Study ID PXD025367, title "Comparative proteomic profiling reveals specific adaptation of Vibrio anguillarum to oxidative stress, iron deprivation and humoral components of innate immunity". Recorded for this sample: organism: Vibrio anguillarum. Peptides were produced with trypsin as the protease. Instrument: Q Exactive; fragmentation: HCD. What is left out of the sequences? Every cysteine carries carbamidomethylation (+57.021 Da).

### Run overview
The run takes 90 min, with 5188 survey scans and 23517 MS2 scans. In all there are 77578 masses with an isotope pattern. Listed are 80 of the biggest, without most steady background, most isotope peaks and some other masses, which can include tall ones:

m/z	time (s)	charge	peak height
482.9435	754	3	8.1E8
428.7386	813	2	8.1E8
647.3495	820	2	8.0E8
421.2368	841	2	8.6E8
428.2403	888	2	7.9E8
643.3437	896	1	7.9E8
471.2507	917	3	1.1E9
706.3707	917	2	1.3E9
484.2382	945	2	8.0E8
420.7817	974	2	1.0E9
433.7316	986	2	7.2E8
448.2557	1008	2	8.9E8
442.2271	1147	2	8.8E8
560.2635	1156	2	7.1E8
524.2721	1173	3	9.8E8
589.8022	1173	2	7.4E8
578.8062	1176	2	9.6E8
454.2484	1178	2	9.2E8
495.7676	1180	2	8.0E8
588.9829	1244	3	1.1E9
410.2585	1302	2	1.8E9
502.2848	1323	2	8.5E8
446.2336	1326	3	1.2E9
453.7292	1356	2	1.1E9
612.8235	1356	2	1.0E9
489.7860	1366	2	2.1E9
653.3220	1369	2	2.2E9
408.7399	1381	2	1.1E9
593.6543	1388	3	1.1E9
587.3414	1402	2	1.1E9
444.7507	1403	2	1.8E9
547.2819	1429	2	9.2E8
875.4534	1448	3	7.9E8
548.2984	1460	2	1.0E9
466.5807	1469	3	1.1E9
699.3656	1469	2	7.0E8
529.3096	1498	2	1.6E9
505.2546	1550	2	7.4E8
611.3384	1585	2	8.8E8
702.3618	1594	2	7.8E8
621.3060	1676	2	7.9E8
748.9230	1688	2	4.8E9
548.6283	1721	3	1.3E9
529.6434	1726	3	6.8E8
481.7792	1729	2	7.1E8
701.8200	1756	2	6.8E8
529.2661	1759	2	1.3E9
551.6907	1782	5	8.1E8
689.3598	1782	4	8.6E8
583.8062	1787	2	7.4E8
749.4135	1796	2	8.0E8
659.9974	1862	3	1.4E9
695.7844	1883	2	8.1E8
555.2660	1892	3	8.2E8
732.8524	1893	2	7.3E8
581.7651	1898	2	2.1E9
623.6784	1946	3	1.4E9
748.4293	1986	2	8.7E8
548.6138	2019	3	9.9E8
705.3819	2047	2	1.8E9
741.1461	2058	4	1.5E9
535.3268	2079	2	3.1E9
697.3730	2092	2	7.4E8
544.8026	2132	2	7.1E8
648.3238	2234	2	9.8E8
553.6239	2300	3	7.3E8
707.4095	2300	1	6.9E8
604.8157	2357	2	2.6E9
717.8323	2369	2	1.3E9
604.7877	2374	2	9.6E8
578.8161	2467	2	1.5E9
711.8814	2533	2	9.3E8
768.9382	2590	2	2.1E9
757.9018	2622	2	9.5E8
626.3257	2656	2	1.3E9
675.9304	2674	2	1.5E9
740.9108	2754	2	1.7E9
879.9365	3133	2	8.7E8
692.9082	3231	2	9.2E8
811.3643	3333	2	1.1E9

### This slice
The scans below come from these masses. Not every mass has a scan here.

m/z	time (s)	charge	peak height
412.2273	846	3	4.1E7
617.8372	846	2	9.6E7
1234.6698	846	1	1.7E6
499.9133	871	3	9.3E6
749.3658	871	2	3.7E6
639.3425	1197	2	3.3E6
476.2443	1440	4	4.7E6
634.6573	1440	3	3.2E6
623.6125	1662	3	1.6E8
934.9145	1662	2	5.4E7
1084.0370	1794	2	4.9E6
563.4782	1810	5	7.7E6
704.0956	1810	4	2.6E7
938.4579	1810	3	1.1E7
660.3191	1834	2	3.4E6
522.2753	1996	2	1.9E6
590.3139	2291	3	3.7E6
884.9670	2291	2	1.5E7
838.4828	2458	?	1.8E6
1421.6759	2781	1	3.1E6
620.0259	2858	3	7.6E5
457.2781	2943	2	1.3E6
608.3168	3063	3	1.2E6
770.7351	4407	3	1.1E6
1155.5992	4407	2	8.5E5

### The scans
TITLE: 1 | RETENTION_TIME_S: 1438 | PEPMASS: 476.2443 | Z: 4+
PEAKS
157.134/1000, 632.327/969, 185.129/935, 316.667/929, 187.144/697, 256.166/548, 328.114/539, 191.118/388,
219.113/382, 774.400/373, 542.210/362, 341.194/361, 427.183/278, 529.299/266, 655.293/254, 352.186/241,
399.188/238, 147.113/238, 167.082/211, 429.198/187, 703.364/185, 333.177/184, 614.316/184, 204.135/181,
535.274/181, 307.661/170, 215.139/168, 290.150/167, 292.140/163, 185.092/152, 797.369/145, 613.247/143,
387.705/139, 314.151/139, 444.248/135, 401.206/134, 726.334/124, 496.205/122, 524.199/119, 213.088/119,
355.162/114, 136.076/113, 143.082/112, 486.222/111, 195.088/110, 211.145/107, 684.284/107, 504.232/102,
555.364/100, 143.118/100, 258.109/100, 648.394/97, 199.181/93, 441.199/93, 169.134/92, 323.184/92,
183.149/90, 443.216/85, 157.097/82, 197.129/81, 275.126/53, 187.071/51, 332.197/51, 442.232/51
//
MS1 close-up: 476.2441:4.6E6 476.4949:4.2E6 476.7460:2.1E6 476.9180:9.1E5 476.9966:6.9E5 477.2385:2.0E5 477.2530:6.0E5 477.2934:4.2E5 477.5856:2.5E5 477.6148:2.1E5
Suggested sequence: IPDDVDAAFAIAAPGHHGK, almost certain, 99%
Ion assignments:
  147.113 y1
  183.149 a2
  204.135 y2
  211.145 b2
  256.166 AIA internal
  258.109 DAA internal
  290.150 AAF internal
  292.140 PGH internal
  316.667 y6²⁺
  323.184 y3-H2O
  328.114 PDD internal
  332.197 FAI internal
  341.194 y3
  352.186 y7²⁺
  387.705 y8²⁺
  427.183 PDDV internal
  429.198 PGHH internal
  441.199 b4
  444.248 y9²⁺
  486.222 PGHHG internal
  535.274 y5
  542.210 PDDVD internal
  613.247 PDDVDA internal
  632.327 y6
  655.293 b6
  703.364 y7
  726.334 b7
  774.400 y8
  797.369 b8

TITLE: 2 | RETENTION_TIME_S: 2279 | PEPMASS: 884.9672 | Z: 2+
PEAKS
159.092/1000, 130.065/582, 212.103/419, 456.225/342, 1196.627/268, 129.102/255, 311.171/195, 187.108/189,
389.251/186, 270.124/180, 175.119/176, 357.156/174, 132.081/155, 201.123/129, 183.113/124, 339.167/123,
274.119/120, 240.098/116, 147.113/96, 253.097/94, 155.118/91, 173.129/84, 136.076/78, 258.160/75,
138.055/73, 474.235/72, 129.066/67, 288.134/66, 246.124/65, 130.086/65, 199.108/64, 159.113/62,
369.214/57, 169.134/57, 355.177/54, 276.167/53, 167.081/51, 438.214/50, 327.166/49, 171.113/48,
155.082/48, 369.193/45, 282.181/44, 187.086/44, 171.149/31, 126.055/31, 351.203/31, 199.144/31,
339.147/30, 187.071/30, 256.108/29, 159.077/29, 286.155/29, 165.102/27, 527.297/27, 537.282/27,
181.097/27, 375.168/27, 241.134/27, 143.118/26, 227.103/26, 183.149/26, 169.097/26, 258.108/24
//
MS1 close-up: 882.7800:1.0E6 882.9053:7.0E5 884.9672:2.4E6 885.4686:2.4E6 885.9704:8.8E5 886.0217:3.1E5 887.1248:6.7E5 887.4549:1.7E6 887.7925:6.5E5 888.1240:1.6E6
Suggested sequence: VSWTVPNVPTPSDITR, highly likely, 90%
Ion assignments:
  159.092 imm(W)
  159.113 a2
  169.097 b2-H2O
  175.119 y1
  187.108 b2
  276.167 y2
  311.171 VPN internal
  355.177 b3-H2O
  357.156 SWT-H2O internal
  375.168 SWT internal
  389.251 y3
  456.225 b4-H2O
  474.235 b4
  1196.627 y11

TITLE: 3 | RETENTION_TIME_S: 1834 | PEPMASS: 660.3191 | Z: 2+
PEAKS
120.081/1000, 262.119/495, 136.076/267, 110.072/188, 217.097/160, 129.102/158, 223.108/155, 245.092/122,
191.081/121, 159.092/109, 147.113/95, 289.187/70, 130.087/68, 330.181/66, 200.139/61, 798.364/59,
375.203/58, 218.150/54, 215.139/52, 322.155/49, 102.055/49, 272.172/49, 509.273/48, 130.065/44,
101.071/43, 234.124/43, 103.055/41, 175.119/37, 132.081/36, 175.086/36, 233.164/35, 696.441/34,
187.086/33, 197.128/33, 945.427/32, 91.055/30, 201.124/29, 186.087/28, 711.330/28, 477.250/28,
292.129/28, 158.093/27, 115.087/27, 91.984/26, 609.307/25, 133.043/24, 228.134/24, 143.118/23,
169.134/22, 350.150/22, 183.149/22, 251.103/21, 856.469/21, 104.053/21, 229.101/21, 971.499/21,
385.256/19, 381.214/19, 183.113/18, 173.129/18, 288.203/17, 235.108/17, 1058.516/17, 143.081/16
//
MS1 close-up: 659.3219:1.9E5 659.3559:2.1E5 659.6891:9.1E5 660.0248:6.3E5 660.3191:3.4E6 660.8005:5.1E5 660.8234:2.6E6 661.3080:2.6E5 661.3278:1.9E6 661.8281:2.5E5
Suggested sequence: FNLFSSDGYAAK, almost certain, 99%
Ion assignments:
  115.087 AA-CO internal
  120.081 imm(F)
  129.102 y1-H2O
  130.087 y1-NH3
  136.076 imm(Y)
  143.081 AA internal
  147.113 y1
  200.139 y2-H2O
  201.124 y2-NH3
  217.097 FS-H2O internal
  218.150 y2
  228.134 NL internal
  234.124 a2
  235.108 FS internal
  245.092 b2-NH3
  262.119 b2
  289.187 y3
  292.129 GYA internal
  375.203 b3
  509.273 y5
  609.307 b5
  711.330 y7
  798.364 y8
  945.427 y9
  1058.516 y10

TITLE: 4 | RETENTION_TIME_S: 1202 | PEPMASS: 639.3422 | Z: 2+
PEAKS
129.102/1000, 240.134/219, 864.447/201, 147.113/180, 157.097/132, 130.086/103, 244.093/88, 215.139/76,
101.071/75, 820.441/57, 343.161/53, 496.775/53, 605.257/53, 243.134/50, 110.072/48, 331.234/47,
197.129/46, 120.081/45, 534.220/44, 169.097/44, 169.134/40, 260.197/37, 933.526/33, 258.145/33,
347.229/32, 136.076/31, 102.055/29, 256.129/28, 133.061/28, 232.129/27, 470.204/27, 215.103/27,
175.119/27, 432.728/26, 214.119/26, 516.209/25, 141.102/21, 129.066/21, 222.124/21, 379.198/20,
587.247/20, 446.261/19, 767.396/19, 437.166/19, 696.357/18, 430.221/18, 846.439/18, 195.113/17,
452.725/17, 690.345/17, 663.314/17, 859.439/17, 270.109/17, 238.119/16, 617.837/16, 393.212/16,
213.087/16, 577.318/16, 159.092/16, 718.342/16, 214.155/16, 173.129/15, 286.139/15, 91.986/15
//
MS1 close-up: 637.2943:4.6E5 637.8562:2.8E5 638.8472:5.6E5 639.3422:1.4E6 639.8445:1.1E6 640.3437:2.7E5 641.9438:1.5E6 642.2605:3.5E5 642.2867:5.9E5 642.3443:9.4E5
Suggested sequence: [Carbamyl]-LEKPASYDAIK, highly likely, 90%
Ion assignments:
  102.055 imm(E)
  129.102 a1
  130.086 y1-NH3
  136.076 imm(Y)
  141.102 PA-CO internal
  147.113 y1
  157.097 b1
  169.097 PA internal
  238.119 PAS-H2O internal
  256.129 PAS internal
  258.145 a2
  260.197 y2
  286.139 b2
  331.234 y3
  432.728 y8²⁺
  437.166 ASYD internal
  446.261 y4
  496.775 y9²⁺
  534.220 PASYD internal
  605.257 PASYDA internal
  696.357 y6
  767.396 y7
  846.439 y8-H2O
  864.447 y8

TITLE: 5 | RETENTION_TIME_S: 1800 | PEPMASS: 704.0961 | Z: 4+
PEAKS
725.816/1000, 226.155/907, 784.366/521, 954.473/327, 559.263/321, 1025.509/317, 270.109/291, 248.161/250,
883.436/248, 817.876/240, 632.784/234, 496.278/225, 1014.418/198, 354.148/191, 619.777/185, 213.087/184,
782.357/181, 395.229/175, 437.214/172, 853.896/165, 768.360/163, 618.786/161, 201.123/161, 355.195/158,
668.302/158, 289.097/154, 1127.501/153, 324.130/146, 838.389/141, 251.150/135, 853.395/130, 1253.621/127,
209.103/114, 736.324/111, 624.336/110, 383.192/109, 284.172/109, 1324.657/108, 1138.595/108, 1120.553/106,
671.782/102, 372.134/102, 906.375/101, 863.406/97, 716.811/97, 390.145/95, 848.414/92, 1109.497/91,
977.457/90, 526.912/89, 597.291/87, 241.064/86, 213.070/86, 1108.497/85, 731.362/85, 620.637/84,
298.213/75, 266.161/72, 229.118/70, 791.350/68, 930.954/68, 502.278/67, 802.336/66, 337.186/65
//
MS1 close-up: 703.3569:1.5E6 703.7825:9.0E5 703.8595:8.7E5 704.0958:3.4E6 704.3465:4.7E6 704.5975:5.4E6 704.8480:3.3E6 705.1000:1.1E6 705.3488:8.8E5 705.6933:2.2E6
Suggested sequence: PKPDGLSEHYDIHADIAAVCQTFTK, almost certain, 99%
Ion assignments:
  226.155 b2
  248.161 y2
  270.109 PDG internal
  324.130 HAD internal
  372.134 CQT-H2O internal
  383.192 PDGL internal
  390.145 CQT internal
  395.229 y3
  437.214 DIHA internal
  496.278 y4
  559.263 b15³⁺
  620.637 b17³⁺
  624.336 y5
  731.362 y13²⁺
  784.366 y6
  838.389 b15²⁺
  863.406 y23³⁺
  883.436 y7
  954.473 y8
  1025.509 y9
  1138.595 y10
  1253.621 y11
  1324.657 y12

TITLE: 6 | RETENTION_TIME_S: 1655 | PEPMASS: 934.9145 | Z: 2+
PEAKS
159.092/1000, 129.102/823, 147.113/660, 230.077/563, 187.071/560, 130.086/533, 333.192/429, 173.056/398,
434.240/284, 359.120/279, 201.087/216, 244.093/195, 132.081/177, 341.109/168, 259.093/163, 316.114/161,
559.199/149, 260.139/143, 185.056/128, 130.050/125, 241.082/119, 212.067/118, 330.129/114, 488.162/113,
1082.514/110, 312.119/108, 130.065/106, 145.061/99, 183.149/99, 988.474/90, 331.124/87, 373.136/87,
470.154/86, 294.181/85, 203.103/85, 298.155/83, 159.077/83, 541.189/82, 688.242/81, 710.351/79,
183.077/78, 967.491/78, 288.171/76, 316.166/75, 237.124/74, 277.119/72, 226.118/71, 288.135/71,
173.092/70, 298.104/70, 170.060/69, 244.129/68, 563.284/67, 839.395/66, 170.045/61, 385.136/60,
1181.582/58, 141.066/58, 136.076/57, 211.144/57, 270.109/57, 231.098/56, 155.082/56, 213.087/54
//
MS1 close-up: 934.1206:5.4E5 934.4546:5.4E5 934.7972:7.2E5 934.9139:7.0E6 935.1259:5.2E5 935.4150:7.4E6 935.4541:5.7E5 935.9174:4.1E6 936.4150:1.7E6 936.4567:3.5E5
Suggested sequence: DGGEEAEVDKEFETWK, almost certain, 99%
Ion assignments:
  129.102 y1-H2O
  130.086 y1-NH3
  145.061 a2
  147.113 y1
  159.077 GE-CO internal
  159.092 imm(W)
  173.056 b2
  173.092 EA-CO internal
  183.077 EA-H2O internal
  187.071 GE internal
  201.087 EA internal
  203.103 ET-CO internal
  212.067 b3-H2O
  213.087 ET-H2O internal
  230.077 b3
  231.098 ET internal
  241.082 EE-H2O internal
  244.093 GGE internal
  244.129 DK internal
  259.093 EE internal
  260.139 TW-CO internal
  277.119 EF internal
  288.135 TW internal
  298.104 GEE-H2O internal
  312.119 EEA-H2O internal
  316.114 GEE internal
  316.166 y2-NH3
  330.129 EEA internal
  331.124 a4
  333.192 y2
  341.109 b4-H2O
  359.120 b4
  373.136 GGEE internal
  434.240 y3
  470.154 b5-H2O
  488.162 b5
  541.189 b6-H2O
  559.199 b6
  563.284 y4
  688.242 b7
  710.351 y5
  839.395 y6
  967.491 y7
  1082.514 y8
  1181.582 y9

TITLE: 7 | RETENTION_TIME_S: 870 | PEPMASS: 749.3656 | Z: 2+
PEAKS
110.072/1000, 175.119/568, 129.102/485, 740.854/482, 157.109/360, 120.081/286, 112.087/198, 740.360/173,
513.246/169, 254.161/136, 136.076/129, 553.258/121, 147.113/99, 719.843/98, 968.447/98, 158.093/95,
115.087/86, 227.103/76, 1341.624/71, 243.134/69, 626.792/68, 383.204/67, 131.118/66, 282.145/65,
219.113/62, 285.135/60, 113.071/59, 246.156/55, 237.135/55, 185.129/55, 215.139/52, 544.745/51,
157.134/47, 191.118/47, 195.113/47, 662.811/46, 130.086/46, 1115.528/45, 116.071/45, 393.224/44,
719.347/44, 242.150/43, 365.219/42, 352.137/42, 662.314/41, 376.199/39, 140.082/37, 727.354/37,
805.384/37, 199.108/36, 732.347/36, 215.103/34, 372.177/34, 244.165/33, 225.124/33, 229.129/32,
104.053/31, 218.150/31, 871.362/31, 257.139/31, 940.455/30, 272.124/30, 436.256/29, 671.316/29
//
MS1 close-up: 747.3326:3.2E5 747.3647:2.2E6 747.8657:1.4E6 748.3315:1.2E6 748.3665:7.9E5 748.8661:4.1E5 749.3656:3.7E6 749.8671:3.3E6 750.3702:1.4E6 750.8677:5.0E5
Suggested sequence: RPEYTSAYHFAR, almost certain, 99%
Ion assignments:
  110.072 imm(H)
  112.087 imm(R-NH3)
  120.081 imm(F)
  136.076 imm(Y)
  157.109 y1-H2O
  158.093 y1-NH3
  175.119 y1
  191.118 FA-CO internal
  199.108 PE-CO internal
  219.113 FA internal
  227.103 PE internal
  229.129 y2-NH3
  237.135 b2-NH3
  246.156 y2
  254.161 b2
  257.139 HF-CO internal
  285.135 HF internal
  376.199 y3-NH3
  383.204 b3
  393.224 y3
  544.745 b9-NH3²⁺
  553.258 b9²⁺
  626.792 b10²⁺
  662.314 b11²⁺
  662.811 b11²⁺ 13C
  671.316 y11²⁺
  740.360 precursor-H2O²⁺
  740.854 precursor-NH3²⁺
  805.384 b7
  940.455 a8
  968.447 b8
  1115.528 y9
  1341.624 y11

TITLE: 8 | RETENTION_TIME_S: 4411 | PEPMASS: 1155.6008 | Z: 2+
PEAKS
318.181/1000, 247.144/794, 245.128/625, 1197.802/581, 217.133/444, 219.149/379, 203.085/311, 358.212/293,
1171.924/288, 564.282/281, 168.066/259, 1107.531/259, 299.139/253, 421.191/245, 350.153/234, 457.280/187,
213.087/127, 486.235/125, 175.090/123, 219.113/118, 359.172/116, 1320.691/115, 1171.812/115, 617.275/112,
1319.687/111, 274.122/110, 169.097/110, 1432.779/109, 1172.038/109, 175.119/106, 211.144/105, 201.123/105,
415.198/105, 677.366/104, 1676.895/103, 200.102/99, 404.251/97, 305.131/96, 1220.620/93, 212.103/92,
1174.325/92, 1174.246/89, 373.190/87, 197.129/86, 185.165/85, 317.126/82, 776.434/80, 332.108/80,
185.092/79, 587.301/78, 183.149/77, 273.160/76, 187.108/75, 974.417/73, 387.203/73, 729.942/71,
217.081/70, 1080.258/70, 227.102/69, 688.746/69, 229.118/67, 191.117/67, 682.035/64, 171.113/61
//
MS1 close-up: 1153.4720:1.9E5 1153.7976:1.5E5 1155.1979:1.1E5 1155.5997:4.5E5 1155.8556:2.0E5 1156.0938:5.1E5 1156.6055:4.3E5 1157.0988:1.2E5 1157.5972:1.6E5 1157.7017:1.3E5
Suggested sequence: VFAMANPFIVISEDVLCSAVK, almost certain, 99%
Ion assignments:
  219.149 a2
  247.144 b2
  274.122 AMA internal
  317.126 MAN internal
  318.181 b3
  332.108 SED internal
  350.153 FAM internal
  358.212 PFI internal
  359.172 NPF internal
  373.190 VLC internal
  404.251 y4
  421.191 FAMA internal
  457.280 PFIV internal
  564.282 y5
  617.275 b6-NH3
  677.366 y6
  776.434 y7
  1107.531 y10
  1220.620 y11
  1319.687 y12
  1320.691 y12 13C
  1432.779 y13
  1676.895 y15

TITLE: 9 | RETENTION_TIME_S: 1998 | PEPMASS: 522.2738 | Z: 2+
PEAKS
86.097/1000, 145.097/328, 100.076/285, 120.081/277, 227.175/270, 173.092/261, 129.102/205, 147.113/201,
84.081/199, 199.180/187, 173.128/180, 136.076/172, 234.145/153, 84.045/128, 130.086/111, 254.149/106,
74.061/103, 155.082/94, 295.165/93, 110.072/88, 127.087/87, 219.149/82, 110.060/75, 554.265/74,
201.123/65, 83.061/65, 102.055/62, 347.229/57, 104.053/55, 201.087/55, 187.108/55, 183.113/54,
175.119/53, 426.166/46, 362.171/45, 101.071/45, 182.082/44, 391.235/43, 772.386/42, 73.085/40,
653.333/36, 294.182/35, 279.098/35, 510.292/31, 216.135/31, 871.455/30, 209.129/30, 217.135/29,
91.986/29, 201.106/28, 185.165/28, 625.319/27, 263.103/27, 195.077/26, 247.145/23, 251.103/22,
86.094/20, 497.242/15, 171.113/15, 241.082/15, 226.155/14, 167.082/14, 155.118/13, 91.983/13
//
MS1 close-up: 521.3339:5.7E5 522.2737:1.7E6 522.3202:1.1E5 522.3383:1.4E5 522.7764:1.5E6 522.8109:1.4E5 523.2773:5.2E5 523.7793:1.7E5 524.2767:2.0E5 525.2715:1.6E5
Suggested sequence: ATVFN[Deamidated]YLSK, almost certain, 99%
Ion assignments:
  74.061 imm(T)
  84.081 imm(K-NH3)
  86.097 imm(L/I)
  120.081 imm(F)
  129.102 y1-H2O
  130.086 y1-NH3
  136.076 imm(Y)
  145.097 a2
  147.113 y1
  155.082 b2-H2O
  173.092 b2
  173.128 TV-CO internal
  183.113 TV-H2O internal
  201.123 TV internal
  216.135 y2-H2O
  219.149 VF-CO internal
  234.145 y2
  247.145 VF internal
  251.103 N[Deamidated]Y-CO internal
  254.149 b3-H2O
  263.103 FN[Deamidated] internal
  279.098 N[Deamidated]Y internal
  347.229 y3
  362.171 VFN[Deamidated] internal
  426.166 FN[Deamidated]Y internal
  510.292 y4
  625.319 y5
  772.386 y6
  871.455 y7

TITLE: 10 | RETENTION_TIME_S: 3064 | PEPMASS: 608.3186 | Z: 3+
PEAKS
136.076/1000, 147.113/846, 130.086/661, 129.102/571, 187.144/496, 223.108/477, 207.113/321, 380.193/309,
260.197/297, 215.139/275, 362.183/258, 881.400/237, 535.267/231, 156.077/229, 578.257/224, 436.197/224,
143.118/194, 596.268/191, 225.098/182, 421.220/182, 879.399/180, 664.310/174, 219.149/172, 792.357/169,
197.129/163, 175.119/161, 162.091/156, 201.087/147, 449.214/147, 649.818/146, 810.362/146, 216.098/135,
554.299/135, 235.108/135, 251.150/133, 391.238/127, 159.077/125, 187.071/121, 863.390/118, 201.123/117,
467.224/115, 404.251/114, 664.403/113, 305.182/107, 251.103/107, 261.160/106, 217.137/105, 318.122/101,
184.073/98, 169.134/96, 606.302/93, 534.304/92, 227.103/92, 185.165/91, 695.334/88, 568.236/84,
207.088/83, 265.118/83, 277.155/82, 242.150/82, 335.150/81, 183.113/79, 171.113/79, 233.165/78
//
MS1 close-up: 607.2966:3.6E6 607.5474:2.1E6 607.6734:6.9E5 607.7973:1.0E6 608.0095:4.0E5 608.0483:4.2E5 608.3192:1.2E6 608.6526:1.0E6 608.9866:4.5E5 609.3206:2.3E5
Suggested sequence: QLEFVTLISQEVTCR, highly likely, 90%
Ion assignments:
  175.119 y1
  242.150 b2
  318.122 y2-NH3
  335.150 y2
  436.197 y3
  535.267 y4
  664.310 y5
  879.399 y7

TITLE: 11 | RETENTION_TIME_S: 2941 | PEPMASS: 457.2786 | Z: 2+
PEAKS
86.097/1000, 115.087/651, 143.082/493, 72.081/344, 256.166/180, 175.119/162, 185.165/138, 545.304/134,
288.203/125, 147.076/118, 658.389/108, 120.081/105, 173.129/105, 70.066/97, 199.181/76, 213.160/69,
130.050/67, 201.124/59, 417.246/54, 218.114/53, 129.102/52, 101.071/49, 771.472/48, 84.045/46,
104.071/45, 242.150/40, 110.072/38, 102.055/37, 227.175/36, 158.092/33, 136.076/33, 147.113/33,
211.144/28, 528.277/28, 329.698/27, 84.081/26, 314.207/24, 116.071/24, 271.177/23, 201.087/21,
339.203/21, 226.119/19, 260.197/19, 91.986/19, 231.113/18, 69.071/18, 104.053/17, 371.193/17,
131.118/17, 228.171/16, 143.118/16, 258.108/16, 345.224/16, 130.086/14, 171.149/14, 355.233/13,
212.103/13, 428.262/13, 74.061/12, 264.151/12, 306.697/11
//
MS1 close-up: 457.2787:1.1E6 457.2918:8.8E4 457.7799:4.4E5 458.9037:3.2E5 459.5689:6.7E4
Suggested sequence: AALLAEVAR, highly likely, 95%
Ion assignments:
  72.081 imm(V)
  84.045 imm(E-H2O)
  86.097 imm(L/I)
  102.055 imm(E)
  115.087 a2
  143.082 b2
  158.092 y1-NH3
  175.119 y1
  199.181 LL-CO internal
  201.087 AE internal
  227.175 LL internal
  228.171 a3
  256.166 b3
  264.151 y5-H2O²⁺
  329.698 y6²⁺
  345.224 y3
  371.193 AEVA internal
  528.277 y5-NH3
  545.304 y5
  658.389 y6
  771.472 y7

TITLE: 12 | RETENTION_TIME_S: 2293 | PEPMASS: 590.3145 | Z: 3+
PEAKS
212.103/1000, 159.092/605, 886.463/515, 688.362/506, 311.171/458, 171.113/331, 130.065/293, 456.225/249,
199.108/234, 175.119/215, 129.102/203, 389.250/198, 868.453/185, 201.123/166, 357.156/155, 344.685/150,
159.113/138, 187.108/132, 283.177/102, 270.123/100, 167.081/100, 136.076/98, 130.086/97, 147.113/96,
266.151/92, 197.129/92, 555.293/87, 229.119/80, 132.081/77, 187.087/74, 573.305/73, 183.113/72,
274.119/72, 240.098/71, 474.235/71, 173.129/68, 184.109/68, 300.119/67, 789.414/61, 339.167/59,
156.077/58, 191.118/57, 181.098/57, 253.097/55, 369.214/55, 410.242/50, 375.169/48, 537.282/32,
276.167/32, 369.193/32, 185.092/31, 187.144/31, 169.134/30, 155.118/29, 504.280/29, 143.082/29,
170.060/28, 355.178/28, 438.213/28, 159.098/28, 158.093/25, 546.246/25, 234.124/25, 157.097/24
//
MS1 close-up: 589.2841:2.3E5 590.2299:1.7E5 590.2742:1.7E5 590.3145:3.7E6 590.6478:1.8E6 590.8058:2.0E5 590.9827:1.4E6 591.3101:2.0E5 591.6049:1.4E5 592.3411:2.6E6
The same neutral mass as scan 2, in a different charge state and at about the same time. The peaks in common include scan 2's b2, b4, y1, y2 and y3.
Suggested sequence: VSWTVPNVPTPSDITR, almost certain, 99%
Ion assignments:
  158.093 y1-NH3
  159.092 imm(W)
  159.113 a2
  175.119 y1
  187.108 b2
  276.167 y2
  300.119 PSD internal
  311.171 VPN internal
  344.685 y6²⁺
  355.178 b3-H2O
  357.156 SWT-H2O internal
  375.169 SWT internal
  389.250 y3
  410.242 VPNV internal
  456.225 b4-H2O
  474.235 b4
  504.280 y4
  555.293 b5-H2O
  573.305 b5
  688.362 y6
  789.414 y7
  868.453 y8-H2O
  886.463 y8

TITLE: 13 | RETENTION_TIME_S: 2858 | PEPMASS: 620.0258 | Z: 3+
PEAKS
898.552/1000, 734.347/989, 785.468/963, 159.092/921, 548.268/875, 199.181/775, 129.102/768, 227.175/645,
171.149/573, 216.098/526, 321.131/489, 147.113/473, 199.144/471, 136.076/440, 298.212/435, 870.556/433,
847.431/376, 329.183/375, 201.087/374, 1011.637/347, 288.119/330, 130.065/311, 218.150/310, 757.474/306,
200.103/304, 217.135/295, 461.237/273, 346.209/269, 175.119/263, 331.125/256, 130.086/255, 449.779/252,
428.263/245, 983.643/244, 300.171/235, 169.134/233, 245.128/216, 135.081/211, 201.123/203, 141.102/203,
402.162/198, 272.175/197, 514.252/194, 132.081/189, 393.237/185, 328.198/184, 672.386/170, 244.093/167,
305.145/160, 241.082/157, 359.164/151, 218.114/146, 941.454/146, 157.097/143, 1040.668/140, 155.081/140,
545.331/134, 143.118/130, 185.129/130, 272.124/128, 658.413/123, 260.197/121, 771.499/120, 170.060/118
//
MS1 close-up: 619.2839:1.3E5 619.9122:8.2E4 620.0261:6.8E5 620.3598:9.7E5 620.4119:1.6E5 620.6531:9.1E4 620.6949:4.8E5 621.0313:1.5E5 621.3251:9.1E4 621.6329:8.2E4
Suggested sequence: SALRPFLIILWSDQAK, almost certain, 99%
Ion assignments:
  129.102 y1-H2O
  130.086 y1-NH3
  147.113 y1
  159.092 imm(W)
  185.129 AL internal
  199.181 LI-CO internal
  200.103 QA internal
  201.123 y2-NH3
  216.098 DQ-CO internal
  217.135 PF-CO internal
  218.150 y2
  227.175 LI internal
  244.093 DQ internal
  245.128 PF internal
  272.175 LW-CO internal
  300.171 LW internal
  328.198 y3-H2O
  329.183 y3-NH3
  331.125 SDQ internal
  346.209 y3
  359.164 y6-NH3²⁺
  393.237 b7²⁺
  402.162 SDQA internal
  428.263 b4
  449.779 b8²⁺
  461.237 y4
  548.268 y5
  672.386 b6
  734.347 y6
  757.474 a7
  785.468 b7
  847.431 y7
  870.556 a8
  898.552 b8
  983.643 a9
  1011.637 b9

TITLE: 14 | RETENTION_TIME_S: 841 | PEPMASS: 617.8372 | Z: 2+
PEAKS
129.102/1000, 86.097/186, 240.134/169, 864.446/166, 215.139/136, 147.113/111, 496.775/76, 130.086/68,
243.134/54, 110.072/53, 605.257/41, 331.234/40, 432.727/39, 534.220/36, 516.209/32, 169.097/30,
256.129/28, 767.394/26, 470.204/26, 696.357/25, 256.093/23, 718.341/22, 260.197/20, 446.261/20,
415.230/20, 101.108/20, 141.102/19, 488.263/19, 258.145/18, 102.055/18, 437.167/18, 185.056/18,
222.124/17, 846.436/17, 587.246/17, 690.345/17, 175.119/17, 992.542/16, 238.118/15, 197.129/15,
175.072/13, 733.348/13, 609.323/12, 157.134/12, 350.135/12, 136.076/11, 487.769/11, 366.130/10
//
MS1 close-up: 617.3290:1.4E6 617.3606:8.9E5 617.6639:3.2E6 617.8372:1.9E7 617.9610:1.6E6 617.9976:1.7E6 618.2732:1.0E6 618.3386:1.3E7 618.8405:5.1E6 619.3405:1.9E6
Compared with scan 4, this peptide measures about 43.01 Da lighter. Shared peaks include scan 4's y2, y3, y4, y6, y7, y8, y8²⁺ and y9²⁺. Moved by the same mass: that scan's b2 to 243.134.
Suggested sequence: LEKPASYDAIK, almost certain, 99%
Ion assignments:
  86.097 imm(L/I)
  101.108 imm(K)
  102.055 imm(E)
  129.102 y1-H2O
  130.086 y1-NH3
  136.076 imm(Y)
  147.113 y1
  215.139 a2
  238.118 PAS-H2O internal
  243.134 b2
  256.129 PAS internal
  260.197 y2
  331.234 y3
  350.135 YDA internal
  366.130 SYD internal
  432.727 y8²⁺
  437.167 ASYD internal
  446.261 y4
  487.769 y9-H2O²⁺
  488.263 y9-NH3²⁺
  496.775 y9²⁺
  534.220 PASYD internal
  605.257 PASYDA internal
  609.323 y5
  696.357 y6
  767.394 y7
  846.436 y8-H2O
  864.446 y8
  992.542 y9

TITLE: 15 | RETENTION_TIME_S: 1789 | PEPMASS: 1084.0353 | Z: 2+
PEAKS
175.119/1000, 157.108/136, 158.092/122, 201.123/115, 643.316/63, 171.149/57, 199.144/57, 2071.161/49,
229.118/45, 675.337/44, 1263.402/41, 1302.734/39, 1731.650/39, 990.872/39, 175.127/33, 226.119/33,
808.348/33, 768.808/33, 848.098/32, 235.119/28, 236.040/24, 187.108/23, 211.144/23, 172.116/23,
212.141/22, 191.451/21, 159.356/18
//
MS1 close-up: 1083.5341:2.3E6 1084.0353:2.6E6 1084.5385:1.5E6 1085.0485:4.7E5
Suggested sequence: RGTGGVDTASVGGIFDISNADR with an M+2 precursor, about even, 60%; another sequence or form, about even, 40%
Ion assignments:
  157.108 y1-H2O
  158.092 y1-NH3
  175.119 y1
  187.108 SV internal
  201.123 IS internal
  229.118 DI internal
  643.316 b7
  675.337 y6

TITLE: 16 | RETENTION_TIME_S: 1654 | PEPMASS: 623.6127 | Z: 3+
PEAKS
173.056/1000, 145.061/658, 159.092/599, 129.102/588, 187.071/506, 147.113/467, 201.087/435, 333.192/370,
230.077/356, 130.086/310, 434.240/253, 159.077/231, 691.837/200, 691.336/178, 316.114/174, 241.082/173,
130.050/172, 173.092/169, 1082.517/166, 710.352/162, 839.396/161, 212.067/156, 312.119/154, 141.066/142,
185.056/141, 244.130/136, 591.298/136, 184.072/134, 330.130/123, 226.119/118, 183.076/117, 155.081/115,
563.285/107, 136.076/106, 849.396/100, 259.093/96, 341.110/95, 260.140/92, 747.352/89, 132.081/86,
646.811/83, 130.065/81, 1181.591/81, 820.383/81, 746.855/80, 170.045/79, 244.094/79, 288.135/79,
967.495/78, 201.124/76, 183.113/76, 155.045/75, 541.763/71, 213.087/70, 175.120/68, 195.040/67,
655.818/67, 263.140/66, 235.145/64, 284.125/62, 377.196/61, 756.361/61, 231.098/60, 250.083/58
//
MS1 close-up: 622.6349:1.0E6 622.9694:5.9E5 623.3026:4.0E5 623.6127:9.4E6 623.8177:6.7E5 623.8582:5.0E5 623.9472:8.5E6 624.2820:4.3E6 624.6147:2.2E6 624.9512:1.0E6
The same neutral mass as scan 6, in a different charge state and at about the same time. The peaks in common include that scan's y2, y3, y4, y5, y6, y7, y8 and y9.
Suggested sequence: DGGEEAEVDKEFETWK, almost certain, 99%
Ion assignments:
  129.102 y1-H2O
  130.086 y1-NH3
  145.061 a2
  147.113 y1
  155.045 b2-H2O
  159.077 GE-CO internal
  159.092 imm(W)
  173.056 b2
  173.092 EA-CO internal
  183.076 EA-H2O internal
  187.071 GE internal
  201.087 EA internal
  212.067 b3-H2O
  213.087 ET-H2O internal
  230.077 b3
  231.098 ET internal
  241.082 EE-H2O internal
  244.094 GGE internal
  244.130 DK internal
  259.093 EE internal
  260.140 TW-CO internal
  288.135 TW internal
  312.119 EEA-H2O internal
  316.114 GEE internal
  330.130 EEA internal
  333.192 y2
  341.110 b4-H2O
  434.240 y3
  541.763 y8²⁺
  563.285 y4
  591.298 y9²⁺
  646.811 y10-H2O²⁺
  655.818 y10²⁺
  691.336 y11²⁺
  691.837 y11²⁺ 13C
  710.352 y5
  746.855 y12-H2O²⁺
  747.352 y12-NH3²⁺
  820.383 y13²⁺
  839.396 y6
  967.495 y7
  1082.517 y8
  1181.591 y9

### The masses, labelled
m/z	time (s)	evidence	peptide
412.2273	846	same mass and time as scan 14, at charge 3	LEKPASYDAIK
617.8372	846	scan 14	LEKPASYDAIK
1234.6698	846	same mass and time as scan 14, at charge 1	LEKPASYDAIK
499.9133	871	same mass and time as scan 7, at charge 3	RPEYTSAYHFAR
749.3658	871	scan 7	RPEYTSAYHFAR
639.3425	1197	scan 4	[Carbamyl]-LEKPASYDAIK
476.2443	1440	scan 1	IPDDVDAAFAIAAPGHHGK
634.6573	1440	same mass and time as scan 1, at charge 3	IPDDVDAAFAIAAPGHHGK
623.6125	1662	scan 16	DGGEEAEVDKEFETWK
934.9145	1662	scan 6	DGGEEAEVDKEFETWK
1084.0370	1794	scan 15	RGTGGVDTASVGGIFDISNADR with an M+2 precursor (uncertain)
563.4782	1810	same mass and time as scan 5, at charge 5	PKPDGLSEHYDIHADIAAVCQTFTK
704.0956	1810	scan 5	PKPDGLSEHYDIHADIAAVCQTFTK
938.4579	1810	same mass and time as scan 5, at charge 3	PKPDGLSEHYDIHADIAAVCQTFTK
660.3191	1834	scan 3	FNLFSSDGYAAK
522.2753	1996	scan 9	ATVFN[Deamidated]YLSK
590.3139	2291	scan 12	VSWTVPNVPTPSDITR
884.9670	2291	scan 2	VSWTVPNVPTPSDITR
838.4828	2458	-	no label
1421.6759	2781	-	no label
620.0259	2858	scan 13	SALRPFLIILWSDQAK
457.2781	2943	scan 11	AALLAEVAR
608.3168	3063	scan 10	QLEFVTLISQEVTCR
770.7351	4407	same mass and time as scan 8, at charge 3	VFAMANPFIVISEDVLCSAVK
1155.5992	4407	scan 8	VFAMANPFIVISEDVLCSAVK